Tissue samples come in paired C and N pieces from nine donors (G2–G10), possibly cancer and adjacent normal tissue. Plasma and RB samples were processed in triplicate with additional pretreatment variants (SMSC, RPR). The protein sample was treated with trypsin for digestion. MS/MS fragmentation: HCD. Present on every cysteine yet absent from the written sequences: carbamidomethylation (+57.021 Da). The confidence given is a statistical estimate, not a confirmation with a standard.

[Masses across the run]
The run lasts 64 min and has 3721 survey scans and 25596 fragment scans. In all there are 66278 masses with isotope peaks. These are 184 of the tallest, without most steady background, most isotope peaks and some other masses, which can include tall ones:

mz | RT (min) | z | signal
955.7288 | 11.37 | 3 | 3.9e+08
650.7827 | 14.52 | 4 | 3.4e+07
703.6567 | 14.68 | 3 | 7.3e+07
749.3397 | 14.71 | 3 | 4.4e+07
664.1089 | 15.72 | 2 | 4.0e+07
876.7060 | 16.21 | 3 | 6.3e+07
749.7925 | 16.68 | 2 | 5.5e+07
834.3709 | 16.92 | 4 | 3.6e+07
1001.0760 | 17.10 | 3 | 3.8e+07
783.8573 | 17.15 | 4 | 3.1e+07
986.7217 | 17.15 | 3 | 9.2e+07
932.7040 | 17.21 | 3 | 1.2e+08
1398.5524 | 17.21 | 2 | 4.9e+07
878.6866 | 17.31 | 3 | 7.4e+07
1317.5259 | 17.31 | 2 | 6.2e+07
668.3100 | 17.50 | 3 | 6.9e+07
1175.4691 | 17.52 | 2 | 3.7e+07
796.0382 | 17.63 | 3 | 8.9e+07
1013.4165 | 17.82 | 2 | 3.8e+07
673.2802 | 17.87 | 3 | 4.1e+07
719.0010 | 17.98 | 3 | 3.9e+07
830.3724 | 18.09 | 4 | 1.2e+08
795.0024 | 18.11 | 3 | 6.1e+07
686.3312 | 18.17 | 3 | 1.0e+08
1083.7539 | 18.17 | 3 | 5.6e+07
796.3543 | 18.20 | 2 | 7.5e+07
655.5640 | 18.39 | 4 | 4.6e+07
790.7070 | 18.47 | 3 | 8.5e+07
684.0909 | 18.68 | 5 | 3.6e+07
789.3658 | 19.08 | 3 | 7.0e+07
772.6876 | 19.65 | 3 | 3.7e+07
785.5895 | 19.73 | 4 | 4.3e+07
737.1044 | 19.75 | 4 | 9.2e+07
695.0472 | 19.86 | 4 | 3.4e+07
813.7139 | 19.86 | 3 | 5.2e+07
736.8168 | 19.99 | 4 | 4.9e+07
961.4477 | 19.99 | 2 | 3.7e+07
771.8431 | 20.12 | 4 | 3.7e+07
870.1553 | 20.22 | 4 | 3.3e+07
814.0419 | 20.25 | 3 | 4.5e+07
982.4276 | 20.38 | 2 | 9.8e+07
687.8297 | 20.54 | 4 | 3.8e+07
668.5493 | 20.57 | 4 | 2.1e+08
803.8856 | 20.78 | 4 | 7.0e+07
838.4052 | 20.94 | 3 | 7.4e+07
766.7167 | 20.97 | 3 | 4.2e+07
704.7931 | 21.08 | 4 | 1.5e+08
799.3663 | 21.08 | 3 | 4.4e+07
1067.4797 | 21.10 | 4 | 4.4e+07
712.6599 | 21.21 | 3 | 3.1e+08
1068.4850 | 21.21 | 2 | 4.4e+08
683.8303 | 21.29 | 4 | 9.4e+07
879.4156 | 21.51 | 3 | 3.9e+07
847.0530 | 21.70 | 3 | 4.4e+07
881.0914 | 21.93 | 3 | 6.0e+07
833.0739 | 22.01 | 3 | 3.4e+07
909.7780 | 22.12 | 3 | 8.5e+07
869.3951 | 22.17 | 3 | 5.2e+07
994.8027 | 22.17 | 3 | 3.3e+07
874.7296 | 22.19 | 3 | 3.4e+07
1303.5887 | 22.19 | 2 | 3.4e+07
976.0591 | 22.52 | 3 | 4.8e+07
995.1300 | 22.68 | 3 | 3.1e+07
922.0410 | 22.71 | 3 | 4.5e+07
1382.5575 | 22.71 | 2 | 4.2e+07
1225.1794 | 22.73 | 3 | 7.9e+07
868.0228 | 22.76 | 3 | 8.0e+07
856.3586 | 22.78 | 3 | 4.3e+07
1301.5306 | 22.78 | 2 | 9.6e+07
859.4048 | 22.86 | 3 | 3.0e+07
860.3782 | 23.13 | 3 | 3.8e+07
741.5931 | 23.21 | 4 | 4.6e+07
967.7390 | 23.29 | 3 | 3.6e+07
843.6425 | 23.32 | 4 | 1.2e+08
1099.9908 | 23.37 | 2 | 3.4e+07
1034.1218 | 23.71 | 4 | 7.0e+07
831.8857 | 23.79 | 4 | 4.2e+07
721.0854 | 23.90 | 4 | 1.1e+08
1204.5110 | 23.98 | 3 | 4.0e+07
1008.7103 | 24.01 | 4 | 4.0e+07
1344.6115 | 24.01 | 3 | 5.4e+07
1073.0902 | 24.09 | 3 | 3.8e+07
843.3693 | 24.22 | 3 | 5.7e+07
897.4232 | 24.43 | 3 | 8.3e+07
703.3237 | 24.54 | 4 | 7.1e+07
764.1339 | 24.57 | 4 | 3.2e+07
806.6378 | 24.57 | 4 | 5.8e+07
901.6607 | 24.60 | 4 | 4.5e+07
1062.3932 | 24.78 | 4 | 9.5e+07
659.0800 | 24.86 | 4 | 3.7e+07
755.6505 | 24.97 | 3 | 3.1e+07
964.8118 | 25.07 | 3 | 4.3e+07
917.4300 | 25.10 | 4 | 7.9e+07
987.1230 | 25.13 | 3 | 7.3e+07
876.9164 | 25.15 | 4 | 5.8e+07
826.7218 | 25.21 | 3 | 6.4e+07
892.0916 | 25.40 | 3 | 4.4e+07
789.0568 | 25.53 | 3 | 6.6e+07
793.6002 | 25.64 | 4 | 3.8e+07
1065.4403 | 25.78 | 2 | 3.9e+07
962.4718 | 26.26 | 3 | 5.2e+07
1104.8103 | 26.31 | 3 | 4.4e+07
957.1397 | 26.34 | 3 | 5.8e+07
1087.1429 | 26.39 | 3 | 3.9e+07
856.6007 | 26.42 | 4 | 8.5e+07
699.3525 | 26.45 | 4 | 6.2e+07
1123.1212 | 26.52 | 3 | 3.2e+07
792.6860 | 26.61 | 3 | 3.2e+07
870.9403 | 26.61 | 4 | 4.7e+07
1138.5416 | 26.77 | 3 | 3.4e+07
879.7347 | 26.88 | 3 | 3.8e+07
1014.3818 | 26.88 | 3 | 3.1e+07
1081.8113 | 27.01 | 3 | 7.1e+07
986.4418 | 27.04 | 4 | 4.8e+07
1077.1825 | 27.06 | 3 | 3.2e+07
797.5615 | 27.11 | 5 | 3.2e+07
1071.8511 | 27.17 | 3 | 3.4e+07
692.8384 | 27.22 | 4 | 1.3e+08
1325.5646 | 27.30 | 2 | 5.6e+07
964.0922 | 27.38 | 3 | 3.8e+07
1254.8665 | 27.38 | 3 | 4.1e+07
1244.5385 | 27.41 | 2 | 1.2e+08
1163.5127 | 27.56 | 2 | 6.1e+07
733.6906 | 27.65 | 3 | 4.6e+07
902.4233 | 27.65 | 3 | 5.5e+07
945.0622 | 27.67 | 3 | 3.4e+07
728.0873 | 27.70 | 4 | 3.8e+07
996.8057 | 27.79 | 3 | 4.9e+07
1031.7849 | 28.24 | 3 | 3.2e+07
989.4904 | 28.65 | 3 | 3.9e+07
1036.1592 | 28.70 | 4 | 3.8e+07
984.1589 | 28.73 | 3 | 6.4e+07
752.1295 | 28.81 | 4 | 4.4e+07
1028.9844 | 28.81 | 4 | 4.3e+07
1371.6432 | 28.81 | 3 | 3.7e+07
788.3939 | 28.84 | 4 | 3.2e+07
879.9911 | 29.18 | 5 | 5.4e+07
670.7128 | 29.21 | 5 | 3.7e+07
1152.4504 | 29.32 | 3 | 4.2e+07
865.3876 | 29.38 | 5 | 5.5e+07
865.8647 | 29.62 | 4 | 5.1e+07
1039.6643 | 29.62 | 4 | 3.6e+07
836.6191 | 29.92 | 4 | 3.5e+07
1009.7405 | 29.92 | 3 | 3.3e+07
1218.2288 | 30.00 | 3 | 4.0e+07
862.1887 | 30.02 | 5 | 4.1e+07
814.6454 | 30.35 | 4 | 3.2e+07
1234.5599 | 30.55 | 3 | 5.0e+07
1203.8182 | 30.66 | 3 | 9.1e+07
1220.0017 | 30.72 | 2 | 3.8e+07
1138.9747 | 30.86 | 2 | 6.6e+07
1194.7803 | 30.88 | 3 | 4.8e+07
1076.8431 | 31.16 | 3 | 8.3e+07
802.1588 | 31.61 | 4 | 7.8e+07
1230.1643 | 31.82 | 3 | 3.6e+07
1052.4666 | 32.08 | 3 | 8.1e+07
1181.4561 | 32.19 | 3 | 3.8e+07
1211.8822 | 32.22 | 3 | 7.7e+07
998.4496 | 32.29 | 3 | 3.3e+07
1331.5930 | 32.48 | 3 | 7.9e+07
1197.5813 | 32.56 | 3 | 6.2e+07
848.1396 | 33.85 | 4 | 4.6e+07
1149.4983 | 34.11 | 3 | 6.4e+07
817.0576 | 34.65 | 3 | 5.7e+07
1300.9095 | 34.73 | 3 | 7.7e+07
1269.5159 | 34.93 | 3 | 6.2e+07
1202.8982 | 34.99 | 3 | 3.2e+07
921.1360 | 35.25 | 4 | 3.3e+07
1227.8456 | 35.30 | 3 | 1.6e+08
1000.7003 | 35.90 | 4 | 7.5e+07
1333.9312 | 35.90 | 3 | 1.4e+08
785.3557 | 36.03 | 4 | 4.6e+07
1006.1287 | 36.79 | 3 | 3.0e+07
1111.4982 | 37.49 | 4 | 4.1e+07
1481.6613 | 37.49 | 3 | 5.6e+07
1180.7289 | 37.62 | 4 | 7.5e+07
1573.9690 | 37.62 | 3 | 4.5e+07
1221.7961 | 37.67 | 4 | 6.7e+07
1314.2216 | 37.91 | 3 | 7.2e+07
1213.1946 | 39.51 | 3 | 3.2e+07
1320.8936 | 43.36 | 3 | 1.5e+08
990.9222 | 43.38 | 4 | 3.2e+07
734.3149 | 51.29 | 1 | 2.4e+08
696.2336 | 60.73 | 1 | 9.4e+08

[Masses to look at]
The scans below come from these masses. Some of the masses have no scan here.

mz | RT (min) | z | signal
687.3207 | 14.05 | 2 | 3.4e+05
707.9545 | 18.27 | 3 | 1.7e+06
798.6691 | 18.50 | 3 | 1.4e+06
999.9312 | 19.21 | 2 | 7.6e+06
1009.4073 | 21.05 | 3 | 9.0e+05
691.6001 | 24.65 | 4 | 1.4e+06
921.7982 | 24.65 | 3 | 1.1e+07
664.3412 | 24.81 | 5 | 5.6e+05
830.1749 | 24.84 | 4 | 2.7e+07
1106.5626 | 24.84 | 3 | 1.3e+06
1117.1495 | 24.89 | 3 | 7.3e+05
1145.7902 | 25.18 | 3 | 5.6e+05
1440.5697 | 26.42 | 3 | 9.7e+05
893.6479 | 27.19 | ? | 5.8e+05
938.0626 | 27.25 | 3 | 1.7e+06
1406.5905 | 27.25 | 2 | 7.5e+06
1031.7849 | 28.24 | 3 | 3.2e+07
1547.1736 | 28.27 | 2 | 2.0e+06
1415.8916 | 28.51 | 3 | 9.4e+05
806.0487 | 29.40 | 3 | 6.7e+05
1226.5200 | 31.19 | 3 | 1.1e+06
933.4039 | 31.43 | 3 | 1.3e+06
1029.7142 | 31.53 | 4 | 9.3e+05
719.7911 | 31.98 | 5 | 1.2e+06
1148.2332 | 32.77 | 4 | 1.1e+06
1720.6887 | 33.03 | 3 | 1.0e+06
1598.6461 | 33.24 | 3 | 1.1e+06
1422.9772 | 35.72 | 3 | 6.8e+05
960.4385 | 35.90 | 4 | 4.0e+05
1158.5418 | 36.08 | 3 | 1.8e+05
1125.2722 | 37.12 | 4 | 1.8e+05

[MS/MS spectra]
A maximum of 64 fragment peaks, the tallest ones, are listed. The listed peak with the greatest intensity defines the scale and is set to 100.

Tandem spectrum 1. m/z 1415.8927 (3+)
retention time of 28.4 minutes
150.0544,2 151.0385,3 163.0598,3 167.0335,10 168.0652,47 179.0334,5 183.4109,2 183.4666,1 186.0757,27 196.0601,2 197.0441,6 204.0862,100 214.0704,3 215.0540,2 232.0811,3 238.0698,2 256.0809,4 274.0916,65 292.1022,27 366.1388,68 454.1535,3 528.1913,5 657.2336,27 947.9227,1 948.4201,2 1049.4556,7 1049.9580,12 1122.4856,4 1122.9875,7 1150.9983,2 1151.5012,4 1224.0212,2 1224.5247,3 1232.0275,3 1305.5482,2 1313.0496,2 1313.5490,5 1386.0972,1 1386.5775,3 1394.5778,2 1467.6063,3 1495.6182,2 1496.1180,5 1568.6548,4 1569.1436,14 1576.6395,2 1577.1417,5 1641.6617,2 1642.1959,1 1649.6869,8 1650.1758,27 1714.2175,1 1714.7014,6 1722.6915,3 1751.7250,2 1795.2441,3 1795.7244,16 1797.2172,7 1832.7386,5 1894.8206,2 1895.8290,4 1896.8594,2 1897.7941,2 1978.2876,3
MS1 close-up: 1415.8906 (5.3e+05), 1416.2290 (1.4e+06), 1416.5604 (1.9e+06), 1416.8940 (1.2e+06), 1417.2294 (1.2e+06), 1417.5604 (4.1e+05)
Likeliest peptide: not identified

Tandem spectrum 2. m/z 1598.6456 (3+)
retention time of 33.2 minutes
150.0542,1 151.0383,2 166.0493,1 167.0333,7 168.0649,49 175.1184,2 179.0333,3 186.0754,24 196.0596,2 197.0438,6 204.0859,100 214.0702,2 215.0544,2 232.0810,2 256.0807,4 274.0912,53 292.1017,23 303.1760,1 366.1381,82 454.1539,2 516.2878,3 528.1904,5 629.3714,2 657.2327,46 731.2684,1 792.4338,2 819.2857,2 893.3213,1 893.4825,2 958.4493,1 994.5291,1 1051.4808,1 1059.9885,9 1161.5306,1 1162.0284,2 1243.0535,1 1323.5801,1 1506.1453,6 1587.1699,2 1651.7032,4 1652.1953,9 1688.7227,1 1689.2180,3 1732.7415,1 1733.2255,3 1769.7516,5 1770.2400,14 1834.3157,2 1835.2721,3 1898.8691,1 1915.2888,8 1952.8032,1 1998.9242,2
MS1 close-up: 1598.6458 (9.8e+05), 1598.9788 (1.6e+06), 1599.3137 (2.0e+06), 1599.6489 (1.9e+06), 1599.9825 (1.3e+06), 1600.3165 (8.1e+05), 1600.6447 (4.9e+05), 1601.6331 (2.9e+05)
Likeliest peptide: QDQCIYNTTYLNVQR with an N-glycan of about 2878 Da, composition not settled [fairly confident]
Peak labels: {"HexNAc-2H2O oxonium": 168.06, "y1": 175.12, "HexNAc-H2O oxonium": 186.08, "HexNAc oxonium": 204.09, "NeuAc-H2O oxonium": 274.09, "NeuAc oxonium": 292.10, "y2": 303.18, "HexHexNAc oxonium": 366.14, "y4": 516.29, "Hex2HexNAc oxonium": 528.19, "y5": 629.37, "HexHexNAcNeuAc oxonium": 657.23, "y6": 792.43, "y7": 893.48, "Y0²⁺": 958.45, "y8": 994.53, "Y1²⁺": 1059.99, "Y2²⁺": 1161.53, "Y2²⁺ iso1": 1162.03, "Y4²⁺": 1323.58}

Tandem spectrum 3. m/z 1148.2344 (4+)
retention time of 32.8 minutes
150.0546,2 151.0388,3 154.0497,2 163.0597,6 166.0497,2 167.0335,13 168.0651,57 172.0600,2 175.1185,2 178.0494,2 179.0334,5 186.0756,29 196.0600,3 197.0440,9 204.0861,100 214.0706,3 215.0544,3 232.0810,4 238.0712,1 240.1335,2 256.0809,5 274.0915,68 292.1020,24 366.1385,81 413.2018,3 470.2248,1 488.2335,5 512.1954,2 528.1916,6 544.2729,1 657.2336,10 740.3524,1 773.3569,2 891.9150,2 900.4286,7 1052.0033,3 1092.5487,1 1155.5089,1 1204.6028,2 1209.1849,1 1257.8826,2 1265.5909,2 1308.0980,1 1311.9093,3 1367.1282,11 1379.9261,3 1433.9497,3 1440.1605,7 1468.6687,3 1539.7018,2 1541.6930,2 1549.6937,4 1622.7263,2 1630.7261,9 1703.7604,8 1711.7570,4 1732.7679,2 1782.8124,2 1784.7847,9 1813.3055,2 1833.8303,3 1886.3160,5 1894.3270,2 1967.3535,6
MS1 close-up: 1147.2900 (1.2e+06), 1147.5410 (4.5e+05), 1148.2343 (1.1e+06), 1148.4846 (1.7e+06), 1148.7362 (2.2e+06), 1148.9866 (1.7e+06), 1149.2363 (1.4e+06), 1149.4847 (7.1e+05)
Likeliest peptide: no reliable match

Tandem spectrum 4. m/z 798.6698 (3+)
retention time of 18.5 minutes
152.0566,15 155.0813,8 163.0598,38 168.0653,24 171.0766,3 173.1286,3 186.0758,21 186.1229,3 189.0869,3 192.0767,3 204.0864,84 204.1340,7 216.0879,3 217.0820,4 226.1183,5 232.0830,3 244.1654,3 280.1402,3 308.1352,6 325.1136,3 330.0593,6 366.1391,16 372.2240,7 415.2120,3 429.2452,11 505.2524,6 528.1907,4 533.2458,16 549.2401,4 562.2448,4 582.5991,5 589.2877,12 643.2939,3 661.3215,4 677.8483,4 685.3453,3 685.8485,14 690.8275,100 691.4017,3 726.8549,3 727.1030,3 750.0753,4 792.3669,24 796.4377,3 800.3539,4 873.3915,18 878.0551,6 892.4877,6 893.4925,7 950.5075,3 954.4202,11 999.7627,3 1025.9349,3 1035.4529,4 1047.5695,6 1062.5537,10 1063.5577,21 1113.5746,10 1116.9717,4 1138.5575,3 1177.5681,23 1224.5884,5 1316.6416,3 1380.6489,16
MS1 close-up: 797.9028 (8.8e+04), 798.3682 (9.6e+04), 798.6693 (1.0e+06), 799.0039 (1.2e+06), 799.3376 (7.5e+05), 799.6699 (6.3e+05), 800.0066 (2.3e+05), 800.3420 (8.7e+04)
Likeliest peptide: N[Glycan:HexNAc2Hex5]STTLVM[Oxidation]HMK [fairly confident]
Peak labels: {"HexNAc-2H2O oxonium": 168.07, "ST-H2O internal": 171.08, "HexNAc-H2O oxonium": 186.08, "ST internal": 189.09, "HexNAc oxonium": 204.09, "HexHexNAc oxonium": 366.14, "y3": 415.21, "Hex2HexNAc oxonium": 528.19, "y4": 562.24, "Y3³⁺": 582.60, "Y0²⁺": 589.29, "y5": 661.32, "Y1²⁺": 690.83, "Y2²⁺": 792.37, "Y3²⁺": 873.39, "Y4²⁺": 954.42, "Y5²⁺": 1035.45, "Y0": 1177.57, "Y1": 1380.65}

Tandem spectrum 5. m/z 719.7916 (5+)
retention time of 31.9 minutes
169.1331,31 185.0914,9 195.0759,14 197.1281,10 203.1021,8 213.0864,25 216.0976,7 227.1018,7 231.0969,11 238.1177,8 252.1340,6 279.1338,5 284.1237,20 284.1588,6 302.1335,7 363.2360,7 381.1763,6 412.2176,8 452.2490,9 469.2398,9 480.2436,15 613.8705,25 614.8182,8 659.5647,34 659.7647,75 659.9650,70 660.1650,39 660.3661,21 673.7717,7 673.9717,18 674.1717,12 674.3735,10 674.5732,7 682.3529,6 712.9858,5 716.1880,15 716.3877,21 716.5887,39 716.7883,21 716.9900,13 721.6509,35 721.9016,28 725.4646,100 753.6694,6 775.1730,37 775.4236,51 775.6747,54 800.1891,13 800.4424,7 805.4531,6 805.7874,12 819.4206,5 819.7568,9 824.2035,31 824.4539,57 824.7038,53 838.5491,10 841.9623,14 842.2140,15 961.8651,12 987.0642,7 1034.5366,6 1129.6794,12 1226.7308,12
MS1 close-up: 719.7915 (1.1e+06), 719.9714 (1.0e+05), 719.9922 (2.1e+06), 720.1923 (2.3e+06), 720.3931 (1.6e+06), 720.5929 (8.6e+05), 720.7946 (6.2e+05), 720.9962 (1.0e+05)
Likeliest peptide: ETAPVSQPENKPESKPGPVGPELPPGHIPIQVIR [tentative]
Peak labels: {"a2": 203.10, "b2-H2O": 213.09, "b2": 231.10, "PGP internal": 252.13, "b3-H2O": 284.12, "PVS internal": 284.16, "b3": 302.13, "y6²⁺": 363.24, "b4-H2O": 381.18, "PVSQ internal": 412.22, "PENK internal": 469.24, "b5-H2O": 480.24, "y11²⁺": 613.87, "y31⁵⁺": 659.56, "y31⁵⁺ iso1": 659.76, "y31⁵⁺ iso2": 659.97, "y31⁵⁺ iso3": 660.17, "y32⁵⁺": 673.77, "y32⁵⁺ iso1": 673.97, "y32⁵⁺ iso2": 674.17, "y32⁵⁺ iso3": 674.37, "p-H2O⁵⁺": 716.19, "p-NH3⁵⁺": 716.39, "p-NH3⁵⁺ iso1": 716.59, "p-NH3⁵⁺ iso2": 716.79, "p-NH3⁵⁺ iso3": 716.99, "y6": 725.46, "y23³⁺": 805.45, "y23³⁺ iso1": 805.79, "y7": 838.55, "y19²⁺": 987.06, "y10": 1129.68, "y11": 1226.73}

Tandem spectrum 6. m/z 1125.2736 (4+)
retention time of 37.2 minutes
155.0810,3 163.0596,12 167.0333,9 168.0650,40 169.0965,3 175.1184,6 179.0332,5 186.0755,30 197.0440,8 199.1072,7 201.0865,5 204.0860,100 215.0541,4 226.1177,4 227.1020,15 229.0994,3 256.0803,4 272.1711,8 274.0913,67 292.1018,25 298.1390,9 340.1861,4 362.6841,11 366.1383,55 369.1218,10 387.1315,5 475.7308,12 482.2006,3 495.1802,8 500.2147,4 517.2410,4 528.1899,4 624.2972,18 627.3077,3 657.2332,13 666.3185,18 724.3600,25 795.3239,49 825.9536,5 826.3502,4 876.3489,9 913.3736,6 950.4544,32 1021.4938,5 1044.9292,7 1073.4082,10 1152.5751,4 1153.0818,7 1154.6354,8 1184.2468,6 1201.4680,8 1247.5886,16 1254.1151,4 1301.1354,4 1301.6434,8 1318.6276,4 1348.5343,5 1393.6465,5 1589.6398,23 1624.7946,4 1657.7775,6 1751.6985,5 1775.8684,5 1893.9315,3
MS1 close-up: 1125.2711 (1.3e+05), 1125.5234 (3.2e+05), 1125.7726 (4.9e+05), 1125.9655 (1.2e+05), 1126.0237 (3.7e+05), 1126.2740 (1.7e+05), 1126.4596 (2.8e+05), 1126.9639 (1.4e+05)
Likeliest peptide: unknown

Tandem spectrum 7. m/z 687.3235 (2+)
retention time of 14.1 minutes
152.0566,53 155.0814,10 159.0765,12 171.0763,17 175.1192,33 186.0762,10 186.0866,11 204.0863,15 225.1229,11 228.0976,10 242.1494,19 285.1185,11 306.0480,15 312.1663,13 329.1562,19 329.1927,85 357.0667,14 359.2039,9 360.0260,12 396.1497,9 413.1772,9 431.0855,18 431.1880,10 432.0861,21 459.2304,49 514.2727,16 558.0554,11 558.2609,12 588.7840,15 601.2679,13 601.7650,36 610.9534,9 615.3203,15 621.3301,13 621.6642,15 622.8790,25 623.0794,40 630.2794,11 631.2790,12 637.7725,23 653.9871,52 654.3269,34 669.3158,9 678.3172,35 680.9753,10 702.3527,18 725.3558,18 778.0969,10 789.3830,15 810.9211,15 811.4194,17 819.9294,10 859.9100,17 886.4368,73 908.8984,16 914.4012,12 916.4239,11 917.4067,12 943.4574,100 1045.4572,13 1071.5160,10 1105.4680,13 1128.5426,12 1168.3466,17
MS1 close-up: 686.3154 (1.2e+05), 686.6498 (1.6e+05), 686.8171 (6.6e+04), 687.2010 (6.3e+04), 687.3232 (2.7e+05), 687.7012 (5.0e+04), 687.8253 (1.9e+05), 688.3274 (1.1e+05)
Likeliest peptide: TGSGQGPSSTGQPGR [confident]
Peak labels: {"b2": 159.08, "y1": 175.12, "b3-H2O": 228.10, "b4-H2O": 285.12, "y3-NH3": 312.17, "y3": 329.19, "b5-H2O": 413.18, "b5": 431.19, "y5": 514.27, "y6": 615.32, "p-H2O²⁺": 678.32, "y7": 702.35, "y8": 789.38, "y9": 886.44, "y10": 943.46, "b12": 1045.46, "y11": 1071.52, "y12": 1128.54}

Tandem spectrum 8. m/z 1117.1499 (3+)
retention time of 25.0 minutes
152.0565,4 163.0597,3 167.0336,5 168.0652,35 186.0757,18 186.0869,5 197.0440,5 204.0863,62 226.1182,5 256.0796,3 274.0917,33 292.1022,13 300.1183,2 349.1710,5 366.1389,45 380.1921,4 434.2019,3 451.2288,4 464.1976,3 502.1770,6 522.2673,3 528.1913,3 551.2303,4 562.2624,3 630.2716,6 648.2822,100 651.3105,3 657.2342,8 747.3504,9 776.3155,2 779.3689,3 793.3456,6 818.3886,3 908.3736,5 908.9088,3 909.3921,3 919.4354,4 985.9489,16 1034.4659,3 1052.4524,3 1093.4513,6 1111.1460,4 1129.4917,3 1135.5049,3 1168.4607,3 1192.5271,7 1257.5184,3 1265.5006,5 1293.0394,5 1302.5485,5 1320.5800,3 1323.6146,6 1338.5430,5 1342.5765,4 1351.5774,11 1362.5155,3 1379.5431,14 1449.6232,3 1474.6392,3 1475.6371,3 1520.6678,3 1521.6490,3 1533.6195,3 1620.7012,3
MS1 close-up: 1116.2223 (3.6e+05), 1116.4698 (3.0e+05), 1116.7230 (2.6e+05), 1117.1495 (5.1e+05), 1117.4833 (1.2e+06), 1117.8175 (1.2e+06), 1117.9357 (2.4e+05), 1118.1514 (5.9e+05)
Likeliest peptide: NAEQN[Ammonia-loss]GPVDGQGDNPGPQAAEQGTDTAVPSDSDK [tentative]; alternatively NAEQ[Ammonia-loss]NGPVDGQGDNPGPQAAEQGTDTAVPSDSDK [doubtful]
The fragments leave the site open.
Peak labels, taking the likeliest candidate: {"b2": 186.09, "PQ internal": 226.12, "PSD internal": 300.12, "y3": 349.17, "PGPQ internal": 380.19, "PGPQA internal": 451.23, "y4": 464.20, "PSDSD internal": 502.18, "PGPQAA internal": 522.27, "y5": 551.23, "y6-H2O": 630.27, "y6": 648.28, "y7": 747.35, "b8-NH3": 776.32, "b8": 793.35, "y8": 818.39, "b9": 908.37, "y18²⁺": 908.91, "y9": 919.44, "y20²⁺": 985.95, "y10": 1034.47, "b11": 1093.45, "p-H2O³⁺": 1111.15, "y11": 1135.50, "y12": 1192.53, "b13": 1265.50, "y13": 1320.58, "b14-NH3": 1362.52, "b14": 1379.54, "y14": 1449.62, "y15": 1520.67, "b16": 1533.62}

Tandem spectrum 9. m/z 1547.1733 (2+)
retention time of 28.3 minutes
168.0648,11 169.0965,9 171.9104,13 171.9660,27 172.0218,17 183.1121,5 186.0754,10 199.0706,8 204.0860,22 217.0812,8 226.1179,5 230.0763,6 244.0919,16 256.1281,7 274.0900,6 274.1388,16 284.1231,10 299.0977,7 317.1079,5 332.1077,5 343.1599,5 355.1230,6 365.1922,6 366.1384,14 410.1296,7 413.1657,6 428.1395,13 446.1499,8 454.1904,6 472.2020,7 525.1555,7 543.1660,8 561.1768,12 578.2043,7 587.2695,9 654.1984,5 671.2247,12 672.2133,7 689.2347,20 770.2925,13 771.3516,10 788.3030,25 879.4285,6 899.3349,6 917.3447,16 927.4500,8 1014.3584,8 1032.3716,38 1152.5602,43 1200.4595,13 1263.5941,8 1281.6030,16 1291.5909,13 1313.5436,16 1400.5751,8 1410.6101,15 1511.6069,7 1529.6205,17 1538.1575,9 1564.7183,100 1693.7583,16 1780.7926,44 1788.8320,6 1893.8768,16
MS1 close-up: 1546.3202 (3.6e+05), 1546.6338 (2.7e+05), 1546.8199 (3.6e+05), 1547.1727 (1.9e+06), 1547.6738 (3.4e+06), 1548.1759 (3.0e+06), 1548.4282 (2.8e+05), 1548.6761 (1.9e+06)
Likeliest peptide: DGGSEDQVEDPALSEPGEEPQRPSPSEPGT [confident]
Peak labels: {"PA internal": 169.10, "SE-H2O internal": 199.07, "SE internal": 217.08, "PQ internal": 226.12, "b3": 230.08, "DQ internal": 244.09, "y3-H2O": 256.13, "y3": 274.14, "DPA internal": 284.12, "b4-H2O": 299.10, "b4": 317.11, "SED internal": 332.11, "DQV internal": 343.16, "EDPA internal": 413.17, "b5-H2O": 428.14, "b5": 446.15, "y5-H2O": 472.20, "b6-H2O": 543.17, "b6": 561.18, "y6": 587.27, "b7-H2O": 671.22, "b7-NH3": 672.21, "b7": 689.23, "b8-H2O": 770.29, "y8": 771.35, "b8": 788.30, "b9-H2O": 899.33, "b9": 917.34, "y9": 927.45, "b10-H2O": 1014.36, "b10": 1032.37, "y11": 1152.56, "b12": 1200.46, "y12-H2O": 1263.59, "y12": 1281.60, "b13": 1313.54, "b14": 1400.58, "b27²⁺": 1410.61, "b15-H2O": 1511.61, "b15": 1529.62, "p-H2O²⁺": 1538.16, "y15": 1564.72, "y16": 1693.76, "y17": 1780.79, "y18": 1893.88}

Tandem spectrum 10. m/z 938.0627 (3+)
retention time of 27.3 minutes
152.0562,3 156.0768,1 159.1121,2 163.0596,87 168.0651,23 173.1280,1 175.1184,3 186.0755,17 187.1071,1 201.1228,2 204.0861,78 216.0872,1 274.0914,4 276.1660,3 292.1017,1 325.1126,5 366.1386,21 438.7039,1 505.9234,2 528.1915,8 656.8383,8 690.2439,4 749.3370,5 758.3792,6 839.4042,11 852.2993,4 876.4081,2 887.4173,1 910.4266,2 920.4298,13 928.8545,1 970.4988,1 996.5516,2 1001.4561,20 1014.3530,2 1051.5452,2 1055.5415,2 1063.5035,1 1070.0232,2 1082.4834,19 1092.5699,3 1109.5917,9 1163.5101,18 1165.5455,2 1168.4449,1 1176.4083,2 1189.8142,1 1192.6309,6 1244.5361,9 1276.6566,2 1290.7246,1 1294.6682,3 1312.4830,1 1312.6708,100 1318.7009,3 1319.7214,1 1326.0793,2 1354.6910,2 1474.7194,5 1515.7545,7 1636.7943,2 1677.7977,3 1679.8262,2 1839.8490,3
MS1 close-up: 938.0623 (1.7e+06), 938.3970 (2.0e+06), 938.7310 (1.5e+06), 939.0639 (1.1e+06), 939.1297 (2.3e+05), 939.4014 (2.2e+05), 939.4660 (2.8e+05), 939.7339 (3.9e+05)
Likeliest peptide: GSLSYLNVTR plus an N-glycan near 1703 Da; its composition is open [fairly confident]
Peak labels: {"HexNAc-2H2O oxonium": 168.07, "SL-CO internal": 173.13, "y1": 175.12, "HexNAc-H2O oxonium": 186.08, "SL internal": 201.12, "HexNAc oxonium": 204.09, "y2": 276.17, "HexHexNAc oxonium": 366.14, "Y2³⁺": 505.92, "Hex2HexNAc oxonium": 528.19, "Y1²⁺": 656.84, "Y2²⁺": 758.38, "Y3²⁺": 839.40, "Y4²⁺": 920.43, "Y5²⁺": 1001.46, "Y0": 1109.59, "Y1": 1312.67, "Y2": 1515.75, "Y3": 1677.80, "Y4": 1839.85}

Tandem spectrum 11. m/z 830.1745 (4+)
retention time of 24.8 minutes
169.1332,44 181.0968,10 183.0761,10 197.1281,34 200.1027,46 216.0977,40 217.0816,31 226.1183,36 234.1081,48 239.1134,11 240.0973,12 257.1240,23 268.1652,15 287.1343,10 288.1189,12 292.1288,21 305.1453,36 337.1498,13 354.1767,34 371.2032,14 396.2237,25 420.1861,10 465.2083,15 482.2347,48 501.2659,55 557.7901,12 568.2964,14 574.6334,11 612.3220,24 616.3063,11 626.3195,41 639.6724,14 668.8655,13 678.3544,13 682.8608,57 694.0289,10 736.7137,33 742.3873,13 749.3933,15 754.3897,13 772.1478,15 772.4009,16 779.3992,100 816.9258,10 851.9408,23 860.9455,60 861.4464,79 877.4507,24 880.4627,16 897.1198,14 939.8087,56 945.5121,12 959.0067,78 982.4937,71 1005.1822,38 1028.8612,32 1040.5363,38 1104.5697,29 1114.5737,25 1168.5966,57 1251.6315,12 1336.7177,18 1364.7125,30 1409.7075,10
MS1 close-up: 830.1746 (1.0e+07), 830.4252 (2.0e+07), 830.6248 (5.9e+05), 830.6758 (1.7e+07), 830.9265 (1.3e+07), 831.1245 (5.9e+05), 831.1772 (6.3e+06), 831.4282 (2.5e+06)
Likeliest peptide: RPLEQQQPHHIPTSAPVYQQPQQQPVAQS [fairly confident]
Peak labels: {"PV-CO internal": 169.13, "PV internal": 197.13, "AQ internal": 200.10, "y2-H2O": 216.10, "y2-NH3": 217.08, "QP internal": 226.12, "y2": 234.11, "QQ internal": 257.12, "APV internal": 268.17, "y3-H2O": 287.13, "y3-NH3": 288.12, "YQ internal": 292.13, "y3": 305.15, "QQP internal": 354.18, "QPVA internal": 396.22, "YQQ internal": 420.19, "QQQP internal": 482.23, "y5": 501.27, "b9²⁺": 557.79, "PVYQQ internal": 616.31, "b10²⁺": 626.32, "b17³⁺": 639.67, "PQQQPV internal": 678.35, "b11²⁺": 682.86, "b18³⁺": 694.03, "b19³⁺": 736.71, "b20³⁺": 779.40, "b15-H2O²⁺": 851.94, "b15²⁺": 860.95, "b15²⁺ iso1": 861.45, "b7": 880.46, "b23³⁺": 897.12, "b24³⁺": 939.81, "b17²⁺": 959.01, "y9": 982.49, "b26³⁺": 1005.18, "b27³⁺": 1028.86, "b18²⁺": 1040.54, "b19²⁺": 1104.57, "b9": 1114.57, "b20²⁺": 1168.60, "b10": 1251.63, "a11": 1336.72, "b11": 1364.71}

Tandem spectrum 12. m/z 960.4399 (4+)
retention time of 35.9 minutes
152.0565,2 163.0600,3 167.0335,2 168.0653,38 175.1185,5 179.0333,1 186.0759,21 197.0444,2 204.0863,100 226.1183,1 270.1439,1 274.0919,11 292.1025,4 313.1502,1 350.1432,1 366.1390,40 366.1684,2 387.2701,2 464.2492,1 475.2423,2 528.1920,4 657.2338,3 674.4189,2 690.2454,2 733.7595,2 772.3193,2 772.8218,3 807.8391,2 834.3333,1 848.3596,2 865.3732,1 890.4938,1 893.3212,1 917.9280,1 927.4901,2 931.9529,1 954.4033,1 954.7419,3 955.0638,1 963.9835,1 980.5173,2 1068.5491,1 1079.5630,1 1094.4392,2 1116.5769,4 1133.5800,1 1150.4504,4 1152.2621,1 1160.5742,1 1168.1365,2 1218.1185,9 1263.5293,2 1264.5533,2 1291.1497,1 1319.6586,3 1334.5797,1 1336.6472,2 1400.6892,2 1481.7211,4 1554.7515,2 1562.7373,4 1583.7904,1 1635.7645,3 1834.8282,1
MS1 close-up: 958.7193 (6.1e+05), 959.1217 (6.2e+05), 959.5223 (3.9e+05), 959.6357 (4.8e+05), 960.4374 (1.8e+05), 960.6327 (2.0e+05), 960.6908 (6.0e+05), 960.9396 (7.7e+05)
Likeliest peptide: LDAPTNLQFVNETDSTVLVR carrying about 1607 Da of N-glycan of unsettled composition [fairly confident]
Peak labels: {"HexNAc-2H2O oxonium": 168.07, "y1": 175.12, "HexNAc-H2O oxonium": 186.08, "HexNAc oxonium": 204.09, "APT internal": 270.14, "PTN internal": 313.15, "HexHexNAc oxonium": 366.14, "y3": 387.27, "Hex2HexNAc oxonium": 528.19, "y6": 674.42, "y8": 890.49, "Y0²⁺": 1116.58, "y10": 1133.58, "Y1²⁺": 1218.12, "Y1+Fuc²⁺": 1291.15, "Y2²⁺": 1319.66, "Y3²⁺": 1400.69, "Y4²⁺": 1481.72, "Y5²⁺": 1562.74}

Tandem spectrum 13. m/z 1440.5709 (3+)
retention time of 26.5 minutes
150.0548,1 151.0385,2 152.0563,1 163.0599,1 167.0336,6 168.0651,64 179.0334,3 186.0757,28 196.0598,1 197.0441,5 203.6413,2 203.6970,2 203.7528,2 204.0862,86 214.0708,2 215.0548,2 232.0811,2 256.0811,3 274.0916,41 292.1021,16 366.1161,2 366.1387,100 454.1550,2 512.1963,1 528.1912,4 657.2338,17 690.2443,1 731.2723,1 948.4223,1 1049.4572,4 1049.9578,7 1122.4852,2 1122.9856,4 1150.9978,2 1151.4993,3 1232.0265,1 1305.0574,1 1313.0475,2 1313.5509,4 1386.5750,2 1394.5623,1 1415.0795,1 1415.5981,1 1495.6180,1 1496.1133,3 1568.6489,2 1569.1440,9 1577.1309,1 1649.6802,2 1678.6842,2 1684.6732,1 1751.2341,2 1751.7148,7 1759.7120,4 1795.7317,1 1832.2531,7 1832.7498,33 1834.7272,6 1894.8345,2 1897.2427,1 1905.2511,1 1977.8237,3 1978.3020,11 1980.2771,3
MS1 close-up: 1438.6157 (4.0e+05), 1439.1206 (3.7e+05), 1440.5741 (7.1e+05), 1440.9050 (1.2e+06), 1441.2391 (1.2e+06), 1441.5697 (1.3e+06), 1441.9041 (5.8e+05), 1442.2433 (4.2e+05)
Likeliest peptide: unidentified

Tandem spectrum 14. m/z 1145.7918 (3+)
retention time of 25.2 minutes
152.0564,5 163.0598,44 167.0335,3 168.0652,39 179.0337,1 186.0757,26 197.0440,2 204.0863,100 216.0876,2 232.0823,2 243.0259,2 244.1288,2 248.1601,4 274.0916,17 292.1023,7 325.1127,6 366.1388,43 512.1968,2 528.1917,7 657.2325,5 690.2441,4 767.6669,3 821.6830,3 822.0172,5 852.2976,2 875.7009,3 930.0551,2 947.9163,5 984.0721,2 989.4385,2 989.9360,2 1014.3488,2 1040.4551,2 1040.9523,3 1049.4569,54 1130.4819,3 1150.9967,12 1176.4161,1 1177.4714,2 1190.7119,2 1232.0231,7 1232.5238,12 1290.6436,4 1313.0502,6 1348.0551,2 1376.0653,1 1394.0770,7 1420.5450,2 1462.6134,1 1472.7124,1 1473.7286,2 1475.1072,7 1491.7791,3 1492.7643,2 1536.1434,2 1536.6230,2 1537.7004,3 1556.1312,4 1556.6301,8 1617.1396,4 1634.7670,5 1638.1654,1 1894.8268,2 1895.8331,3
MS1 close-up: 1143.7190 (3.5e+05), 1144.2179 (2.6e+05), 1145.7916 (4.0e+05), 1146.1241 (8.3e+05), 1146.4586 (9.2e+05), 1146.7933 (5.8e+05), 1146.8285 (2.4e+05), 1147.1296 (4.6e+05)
Likeliest peptide: KDTCTQECSYFNITK with an N-glycan of about 1541 Da, composition not settled [fairly confident]
Peak labels: {"HexNAc-2H2O oxonium": 168.07, "HexNAc-H2O oxonium": 186.08, "HexNAc oxonium": 204.09, "b2": 244.13, "y2": 248.16, "HexHexNAc oxonium": 366.14, "b8²⁺": 512.20, "Hex2HexNAc oxonium": 528.19, "Y2³⁺": 767.67, "Y3³⁺": 821.68, "Y3³⁺ iso1": 822.02, "Y4³⁺": 875.70, "Y0²⁺": 947.92, "Y1²⁺": 1049.46, "Y2²⁺": 1151.00, "Y3²⁺": 1232.02, "Y3²⁺ iso1": 1232.52, "Y4²⁺": 1313.05, "Y5²⁺": 1394.08, "b11": 1420.55, "Y0": 1894.83, "Y0 iso1": 1895.83}

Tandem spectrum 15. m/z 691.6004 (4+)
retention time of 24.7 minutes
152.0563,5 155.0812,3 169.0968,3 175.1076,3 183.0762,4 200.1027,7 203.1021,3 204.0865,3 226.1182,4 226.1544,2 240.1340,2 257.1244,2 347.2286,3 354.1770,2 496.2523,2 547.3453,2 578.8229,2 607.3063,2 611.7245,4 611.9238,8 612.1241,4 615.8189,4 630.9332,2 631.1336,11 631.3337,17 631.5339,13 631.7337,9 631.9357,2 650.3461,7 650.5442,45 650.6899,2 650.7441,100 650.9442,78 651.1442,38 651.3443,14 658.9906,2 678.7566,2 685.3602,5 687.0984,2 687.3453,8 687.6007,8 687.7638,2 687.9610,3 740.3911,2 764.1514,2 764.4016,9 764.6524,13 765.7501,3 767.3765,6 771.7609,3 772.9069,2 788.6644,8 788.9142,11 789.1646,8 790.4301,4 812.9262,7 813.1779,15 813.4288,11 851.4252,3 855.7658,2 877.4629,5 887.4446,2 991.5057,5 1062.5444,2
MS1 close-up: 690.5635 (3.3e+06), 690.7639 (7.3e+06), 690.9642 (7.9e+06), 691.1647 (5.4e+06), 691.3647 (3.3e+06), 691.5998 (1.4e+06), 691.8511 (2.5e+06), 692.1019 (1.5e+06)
Likeliest peptide: AQGPAASAEEPKPVEAPAANSDQTVTVK [fairly confident]
Peak labels: {"b2-NH3": 183.08, "b2": 200.10, "b3": 257.12, "y3": 347.23, "b4": 354.18, "b6": 496.25, "y5": 547.35, "y12-NH3²⁺": 607.31, "y12²⁺": 615.82, "y13²⁺": 651.34, "p-H2O⁴⁺": 687.10, "p-NH3⁴⁺": 687.35, "p-NH3⁴⁺ iso1": 687.60, "b16²⁺": 767.38, "y7": 790.43, "b18²⁺": 851.43, "y8": 877.46, "y9": 991.51, "y10": 1062.54}

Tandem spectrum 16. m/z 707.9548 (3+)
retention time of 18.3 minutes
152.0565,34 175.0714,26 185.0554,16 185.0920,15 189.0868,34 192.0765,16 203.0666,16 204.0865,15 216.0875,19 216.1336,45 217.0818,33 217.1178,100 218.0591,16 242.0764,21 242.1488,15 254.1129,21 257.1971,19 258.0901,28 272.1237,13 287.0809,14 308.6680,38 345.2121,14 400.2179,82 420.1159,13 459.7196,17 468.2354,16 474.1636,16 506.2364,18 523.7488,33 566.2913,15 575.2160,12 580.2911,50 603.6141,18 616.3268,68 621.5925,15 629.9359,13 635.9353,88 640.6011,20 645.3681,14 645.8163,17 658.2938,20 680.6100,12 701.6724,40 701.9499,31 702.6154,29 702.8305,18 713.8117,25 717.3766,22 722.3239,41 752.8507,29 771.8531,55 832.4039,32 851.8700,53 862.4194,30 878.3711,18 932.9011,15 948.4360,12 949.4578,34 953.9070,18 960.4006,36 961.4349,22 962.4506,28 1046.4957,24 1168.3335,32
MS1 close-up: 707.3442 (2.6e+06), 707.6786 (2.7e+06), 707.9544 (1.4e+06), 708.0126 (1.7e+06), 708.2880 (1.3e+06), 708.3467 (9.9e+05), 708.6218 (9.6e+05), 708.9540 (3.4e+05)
Likeliest peptide: DSGCCVQNDHSGCIQTQR [fairly confident]
Peak labels: {"a2": 175.07, "b2-H2O": 185.06, "b2": 203.07, "b3-H2O": 242.08, "b4": 420.12, "y15³⁺": 621.59, "y16³⁺": 640.60, "y5": 645.37, "y11²⁺": 658.29, "p-H2O³⁺": 701.95, "y12-NH3²⁺": 713.81, "y12²⁺": 722.32, "y13²⁺": 771.85, "y14²⁺": 851.87, "y7": 862.42, "y8": 949.46, "y16²⁺": 960.40}

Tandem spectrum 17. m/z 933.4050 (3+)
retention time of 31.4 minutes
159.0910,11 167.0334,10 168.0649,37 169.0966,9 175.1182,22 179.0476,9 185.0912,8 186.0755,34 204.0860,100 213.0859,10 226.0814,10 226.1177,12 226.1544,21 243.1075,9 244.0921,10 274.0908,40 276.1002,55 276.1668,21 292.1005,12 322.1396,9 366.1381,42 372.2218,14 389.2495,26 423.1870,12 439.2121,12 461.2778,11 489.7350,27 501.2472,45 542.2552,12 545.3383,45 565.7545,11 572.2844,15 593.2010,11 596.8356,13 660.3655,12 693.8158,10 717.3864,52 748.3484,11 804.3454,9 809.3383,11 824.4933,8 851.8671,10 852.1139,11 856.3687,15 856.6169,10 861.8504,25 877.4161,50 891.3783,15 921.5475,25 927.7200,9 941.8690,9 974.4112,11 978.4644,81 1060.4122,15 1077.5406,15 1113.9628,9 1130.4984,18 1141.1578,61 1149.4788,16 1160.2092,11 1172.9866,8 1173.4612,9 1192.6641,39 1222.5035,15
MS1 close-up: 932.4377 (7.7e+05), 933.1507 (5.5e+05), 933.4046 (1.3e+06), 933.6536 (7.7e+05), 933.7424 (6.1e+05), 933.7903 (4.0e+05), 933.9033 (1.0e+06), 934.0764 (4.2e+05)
Likeliest peptide: TGYTPDITGTSCVDLNECNQAPKPC [fairly confident]
Peak labels: {"y1": 179.05, "y2": 276.10, "b3": 322.14, "b4": 423.19, "y4": 501.25, "y5": 572.28, "b7": 748.35, "p-NH3³⁺": 927.72, "y8": 974.41}

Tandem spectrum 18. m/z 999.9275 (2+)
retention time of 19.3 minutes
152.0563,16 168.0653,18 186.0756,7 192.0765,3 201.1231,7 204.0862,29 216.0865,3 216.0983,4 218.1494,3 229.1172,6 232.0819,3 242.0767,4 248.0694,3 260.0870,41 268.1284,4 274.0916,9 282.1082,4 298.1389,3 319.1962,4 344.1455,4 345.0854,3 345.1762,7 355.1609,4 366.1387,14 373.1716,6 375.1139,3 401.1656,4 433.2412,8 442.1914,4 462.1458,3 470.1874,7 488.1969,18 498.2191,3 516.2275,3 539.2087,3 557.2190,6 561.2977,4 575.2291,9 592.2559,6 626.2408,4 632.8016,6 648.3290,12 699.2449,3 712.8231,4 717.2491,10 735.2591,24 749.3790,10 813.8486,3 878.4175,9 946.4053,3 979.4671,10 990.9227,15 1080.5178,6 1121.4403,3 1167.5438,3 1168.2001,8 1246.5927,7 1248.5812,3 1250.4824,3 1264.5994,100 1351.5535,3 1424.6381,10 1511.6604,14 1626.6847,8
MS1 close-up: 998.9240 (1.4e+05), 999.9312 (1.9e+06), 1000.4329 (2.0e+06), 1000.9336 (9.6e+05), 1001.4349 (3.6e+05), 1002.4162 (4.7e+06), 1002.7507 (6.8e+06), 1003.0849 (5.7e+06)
Likeliest peptide: SGDLDSCPSTTETSQNTAK [confident]
Peak labels: {"y2-NH3": 201.12, "SQ internal": 216.10, "y2": 218.15, "DL internal": 229.12, "b3-H2O": 242.08, "SC internal": 248.07, "b3": 260.09, "y3": 319.20, "DLD internal": 344.15, "a4": 345.18, "b4-H2O": 355.16, "b4": 373.17, "GDLD internal": 401.17, "y4": 433.24, "b5-H2O": 470.19, "b5": 488.20, "PSTTE internal": 516.23, "b6-H2O": 557.22, "y5": 561.30, "b6": 575.23, "y12²⁺": 632.80, "y6": 648.33, "y13²⁺": 712.82, "b7-H2O": 717.25, "b7": 735.26, "y7": 749.38, "y15²⁺": 813.85, "y8": 878.42, "y9": 979.47, "p-H2O²⁺": 990.92, "y10": 1080.52, "b11": 1121.44, "y11": 1167.54, "y12-H2O": 1246.59, "b12": 1250.48, "y12": 1264.60, "y13": 1424.64, "y14": 1511.66, "y15": 1626.68}

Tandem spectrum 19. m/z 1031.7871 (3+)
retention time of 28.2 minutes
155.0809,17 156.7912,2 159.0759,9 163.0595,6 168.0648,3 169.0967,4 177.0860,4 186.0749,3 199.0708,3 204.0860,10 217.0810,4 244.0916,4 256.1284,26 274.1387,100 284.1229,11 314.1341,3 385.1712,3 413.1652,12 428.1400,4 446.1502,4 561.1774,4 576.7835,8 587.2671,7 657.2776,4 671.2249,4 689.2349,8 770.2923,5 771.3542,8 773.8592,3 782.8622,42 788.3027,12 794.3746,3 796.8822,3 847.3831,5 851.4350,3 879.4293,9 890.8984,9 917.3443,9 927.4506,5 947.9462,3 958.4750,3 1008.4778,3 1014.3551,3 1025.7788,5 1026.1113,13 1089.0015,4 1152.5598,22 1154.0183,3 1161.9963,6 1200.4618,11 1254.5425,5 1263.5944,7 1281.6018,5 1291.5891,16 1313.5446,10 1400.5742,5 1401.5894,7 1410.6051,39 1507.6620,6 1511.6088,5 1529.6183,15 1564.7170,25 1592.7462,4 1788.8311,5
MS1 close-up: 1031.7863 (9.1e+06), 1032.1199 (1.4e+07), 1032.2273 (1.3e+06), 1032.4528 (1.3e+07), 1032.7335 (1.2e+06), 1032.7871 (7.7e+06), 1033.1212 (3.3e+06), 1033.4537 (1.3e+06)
Same neutral mass as scan 9, in a different charge state and at about the same time. Recurring here: that scan's b27²⁺, y3, y6, y8, y9, y11, y12 and y15.
Likeliest peptide: DGGSEDQVEDPALSEPGEEPQRPSPSEPGT [confident]
Peak labels: {"PG internal": 155.08, "y2-H2O": 159.08, "PA internal": 169.10, "y2": 177.09, "SE-H2O internal": 199.07, "SE internal": 217.08, "DQ internal": 244.09, "y3-H2O": 256.13, "y3": 274.14, "DPA internal": 284.12, "SEP internal": 314.13, "y4-H2O": 385.17, "EDPA internal": 413.17, "b5-H2O": 428.14, "b5": 446.15, "b6": 561.18, "y11²⁺": 576.78, "y6": 587.27, "b7-H2O": 671.22, "b7": 689.23, "b8-H2O": 770.29, "y8": 771.35, "y15-H2O²⁺": 773.86, "y15²⁺": 782.86, "b8": 788.30, "y16²⁺": 847.38, "y17²⁺": 890.90, "b9": 917.34, "y9": 927.45, "b10-H2O": 1014.36, "p-H2O³⁺": 1025.78, "p-NH3³⁺": 1026.11, "y21²⁺": 1089.00, "y11": 1152.56, "b22²⁺": 1162.00, "b12": 1200.46, "y12-H2O": 1263.59, "y12": 1281.60, "b13": 1313.54, "b14": 1400.57, "b27-H2O²⁺": 1401.59, "b27²⁺": 1410.61, "b15-H2O": 1511.61, "b15": 1529.62, "y15": 1564.72}

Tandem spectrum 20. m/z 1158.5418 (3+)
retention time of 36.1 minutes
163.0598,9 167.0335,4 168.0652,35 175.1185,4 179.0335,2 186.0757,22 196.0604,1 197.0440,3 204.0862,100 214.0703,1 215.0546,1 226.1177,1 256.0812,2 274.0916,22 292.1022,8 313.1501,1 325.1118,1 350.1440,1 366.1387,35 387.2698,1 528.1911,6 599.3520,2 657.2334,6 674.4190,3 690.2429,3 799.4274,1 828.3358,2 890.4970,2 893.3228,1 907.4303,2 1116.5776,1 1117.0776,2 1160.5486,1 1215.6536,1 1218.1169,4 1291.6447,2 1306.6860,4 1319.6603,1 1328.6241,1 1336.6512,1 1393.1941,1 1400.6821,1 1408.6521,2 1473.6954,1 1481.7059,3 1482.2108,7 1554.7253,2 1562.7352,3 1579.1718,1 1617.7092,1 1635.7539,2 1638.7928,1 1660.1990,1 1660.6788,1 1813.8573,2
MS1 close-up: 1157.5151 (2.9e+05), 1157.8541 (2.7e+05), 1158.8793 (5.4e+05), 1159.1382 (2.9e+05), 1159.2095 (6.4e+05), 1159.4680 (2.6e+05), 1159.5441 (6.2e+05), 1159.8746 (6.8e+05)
Likeliest peptide: LDAPTNLQFVNETDSTVLVR, glycosylated (about 1241 Da of glycan, composition uncertain) [fairly confident]
Peak labels: {"HexNAc-2H2O oxonium": 168.07, "y1": 175.12, "HexNAc-H2O oxonium": 186.08, "HexNAc oxonium": 204.09, "PTN internal": 313.15, "HexHexNAc oxonium": 366.14, "y3": 387.27, "Hex2HexNAc oxonium": 528.19, "y6": 674.42, "y8": 890.50, "Y0²⁺": 1116.58, "Y0²⁺ iso1": 1117.08, "Y1²⁺": 1218.12, "Y2²⁺": 1319.66, "Y3²⁺": 1400.68, "Y4²⁺": 1481.71, "Y4²⁺ iso1": 1482.21, "Y5²⁺": 1562.74}

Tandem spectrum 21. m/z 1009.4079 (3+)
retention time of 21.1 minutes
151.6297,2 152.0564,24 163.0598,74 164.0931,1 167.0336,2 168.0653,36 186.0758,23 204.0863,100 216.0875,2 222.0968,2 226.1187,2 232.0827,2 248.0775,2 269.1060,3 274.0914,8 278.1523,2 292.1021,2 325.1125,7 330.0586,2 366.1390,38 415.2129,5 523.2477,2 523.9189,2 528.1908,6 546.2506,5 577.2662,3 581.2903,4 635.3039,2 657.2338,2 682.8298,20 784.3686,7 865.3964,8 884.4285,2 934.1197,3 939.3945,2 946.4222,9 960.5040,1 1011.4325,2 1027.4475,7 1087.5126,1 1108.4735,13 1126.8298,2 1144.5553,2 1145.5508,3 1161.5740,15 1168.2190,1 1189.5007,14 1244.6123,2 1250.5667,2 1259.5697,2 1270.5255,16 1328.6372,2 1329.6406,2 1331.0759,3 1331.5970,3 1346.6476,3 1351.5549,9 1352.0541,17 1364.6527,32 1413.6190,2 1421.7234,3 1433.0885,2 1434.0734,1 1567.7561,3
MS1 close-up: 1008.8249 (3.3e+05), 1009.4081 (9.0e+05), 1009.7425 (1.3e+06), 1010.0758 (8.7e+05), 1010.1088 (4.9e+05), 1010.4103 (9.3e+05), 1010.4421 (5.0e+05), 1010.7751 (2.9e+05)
Likeliest peptide: NSTTLVMHMK plus an N-glycan near 1865 Da; its composition is open [fairly confident]
Peak labels: {"HexNAc-2H2O oxonium": 168.07, "HexNAc-H2O oxonium": 186.08, "HexNAc oxonium": 204.09, "MH internal": 269.11, "y2": 278.15, "HexHexNAc oxonium": 366.14, "y3": 415.21, "Y2³⁺": 523.25, "Hex2HexNAc oxonium": 528.19, "y4": 546.25, "Y3³⁺": 577.27, "Y0²⁺": 581.29, "Y1²⁺": 682.83, "Y2²⁺": 784.37, "Y3²⁺": 865.40, "b8": 884.43, "Y4²⁺": 946.42, "y8": 960.50, "Y5²⁺": 1027.45, "Y0": 1161.57, "Y1": 1364.65, "Y2": 1567.76}

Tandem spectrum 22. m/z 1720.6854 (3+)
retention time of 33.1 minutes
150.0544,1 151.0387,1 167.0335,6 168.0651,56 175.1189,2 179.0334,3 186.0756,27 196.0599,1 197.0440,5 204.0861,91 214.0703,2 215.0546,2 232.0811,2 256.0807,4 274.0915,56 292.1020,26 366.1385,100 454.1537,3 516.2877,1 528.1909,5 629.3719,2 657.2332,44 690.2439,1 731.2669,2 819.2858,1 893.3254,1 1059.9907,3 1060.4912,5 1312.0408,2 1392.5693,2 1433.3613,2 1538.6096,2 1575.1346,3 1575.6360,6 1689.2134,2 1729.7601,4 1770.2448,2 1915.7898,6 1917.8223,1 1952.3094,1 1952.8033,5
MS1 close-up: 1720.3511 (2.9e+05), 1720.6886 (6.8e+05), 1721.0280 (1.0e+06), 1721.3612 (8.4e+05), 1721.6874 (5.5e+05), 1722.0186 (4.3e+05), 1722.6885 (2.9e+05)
Likeliest peptide: unknown

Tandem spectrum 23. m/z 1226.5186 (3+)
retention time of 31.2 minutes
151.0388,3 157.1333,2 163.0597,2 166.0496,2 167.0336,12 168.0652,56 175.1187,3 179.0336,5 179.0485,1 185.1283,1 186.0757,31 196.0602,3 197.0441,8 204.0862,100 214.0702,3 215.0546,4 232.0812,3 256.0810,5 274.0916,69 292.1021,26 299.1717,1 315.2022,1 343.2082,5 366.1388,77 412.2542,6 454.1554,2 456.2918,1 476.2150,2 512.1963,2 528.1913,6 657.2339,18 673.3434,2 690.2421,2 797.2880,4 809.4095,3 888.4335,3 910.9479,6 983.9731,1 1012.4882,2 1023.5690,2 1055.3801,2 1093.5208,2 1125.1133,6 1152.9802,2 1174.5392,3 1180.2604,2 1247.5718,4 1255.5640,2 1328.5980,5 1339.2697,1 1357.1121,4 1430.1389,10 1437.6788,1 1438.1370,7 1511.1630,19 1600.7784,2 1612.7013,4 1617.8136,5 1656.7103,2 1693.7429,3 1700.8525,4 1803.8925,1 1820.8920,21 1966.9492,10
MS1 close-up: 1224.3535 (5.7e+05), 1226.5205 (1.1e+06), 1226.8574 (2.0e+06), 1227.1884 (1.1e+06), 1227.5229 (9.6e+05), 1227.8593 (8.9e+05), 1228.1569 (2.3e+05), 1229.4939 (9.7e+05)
Likeliest peptide: LGFLGN[Glycan:HexNAc4Hex5Fuc1NeuAc1]QSQGCLPAR [fairly confident]
Peak labels: {"HexNAc-2H2O oxonium": 168.07, "y1": 175.12, "HexNAc-H2O oxonium": 186.08, "HexNAc oxonium": 204.09, "NeuAc-H2O oxonium": 274.09, "NeuAc oxonium": 292.10, "y3": 343.21, "HexHexNAc oxonium": 366.14, "y4": 456.29, "HexHexNAcFuc oxonium": 512.20, "Hex2HexNAc oxonium": 528.19, "HexHexNAcNeuAc oxonium": 657.23, "y6": 673.34, "Y0²⁺": 809.41, "y8": 888.43, "Y1²⁺": 910.95, "Y1+Fuc²⁺": 983.97, "Y2²⁺": 1012.49, "Y3²⁺": 1093.52, "Y4²⁺": 1174.54, "Y5²⁺": 1255.56, "Y0": 1617.81, "Y1": 1820.89, "Y1+Fuc": 1966.95}

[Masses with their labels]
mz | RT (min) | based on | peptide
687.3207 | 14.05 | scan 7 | TGSGQGPSSTGQPGR
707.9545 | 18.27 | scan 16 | DSGCCVQNDHSGCIQTQR
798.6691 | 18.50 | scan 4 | N[Glycan:HexNAc2Hex5]STTLVM[Oxidation]HMK
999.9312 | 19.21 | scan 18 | SGDLDSCPSTTETSQNTAK
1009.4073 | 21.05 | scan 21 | NSTTLVMHMK plus an N-glycan near 1865 Da; its composition is open
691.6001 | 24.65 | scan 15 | AQGPAASAEEPKPVEAPAANSDQTVTVK
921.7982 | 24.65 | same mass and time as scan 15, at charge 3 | AQGPAASAEEPKPVEAPAANSDQTVTVK
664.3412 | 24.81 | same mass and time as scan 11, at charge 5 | RPLEQQQPHHIPTSAPVYQQPQQQPVAQS
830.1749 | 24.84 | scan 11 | RPLEQQQPHHIPTSAPVYQQPQQQPVAQS
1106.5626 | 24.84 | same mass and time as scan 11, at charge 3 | RPLEQQQPHHIPTSAPVYQQPQQQPVAQS
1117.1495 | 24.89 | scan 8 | NAEQN[Ammonia-loss]GPVDGQGDNPGPQAAEQGTDTAVPSDSDK (only a guess)
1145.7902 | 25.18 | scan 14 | KDTCTQECSYFNITK carrying about 1541 Da of N-glycan of unsettled composition
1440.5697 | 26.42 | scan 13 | unlabelled
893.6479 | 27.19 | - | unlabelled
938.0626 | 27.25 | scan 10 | GSLSYLNVTR carrying about 1703 Da of N-glycan of unsettled composition
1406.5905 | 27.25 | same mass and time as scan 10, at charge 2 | GSLSYLNVTR, glycosylated (about 1703 Da of glycan, composition uncertain)
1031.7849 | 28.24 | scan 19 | DGGSEDQVEDPALSEPGEEPQRPSPSEPGT
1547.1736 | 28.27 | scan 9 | DGGSEDQVEDPALSEPGEEPQRPSPSEPGT
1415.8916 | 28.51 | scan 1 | unlabelled
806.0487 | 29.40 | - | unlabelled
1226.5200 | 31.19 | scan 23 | LGFLGN[Glycan:HexNAc4Hex5Fuc1NeuAc1]QSQGCLPAR
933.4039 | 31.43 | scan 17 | TGYTPDITGTSCVDLNECNQAPKPC
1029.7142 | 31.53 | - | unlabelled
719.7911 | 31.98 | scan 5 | ETAPVSQPENKPESKPGPVGPELPPGHIPIQVIR (uncertain)
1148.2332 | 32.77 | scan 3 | unlabelled
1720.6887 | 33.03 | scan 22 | unlabelled
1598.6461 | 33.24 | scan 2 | QDQCIYNTTYLNVQR carrying about 2878 Da of N-glycan of unsettled composition
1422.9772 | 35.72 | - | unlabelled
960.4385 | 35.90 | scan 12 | LDAPTNLQFVNETDSTVLVR with an N-glycan of about 1607 Da, composition not settled
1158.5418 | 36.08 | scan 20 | LDAPTNLQFVNETDSTVLVR carrying about 1241 Da of N-glycan of unsettled composition
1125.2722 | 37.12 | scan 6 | unlabelled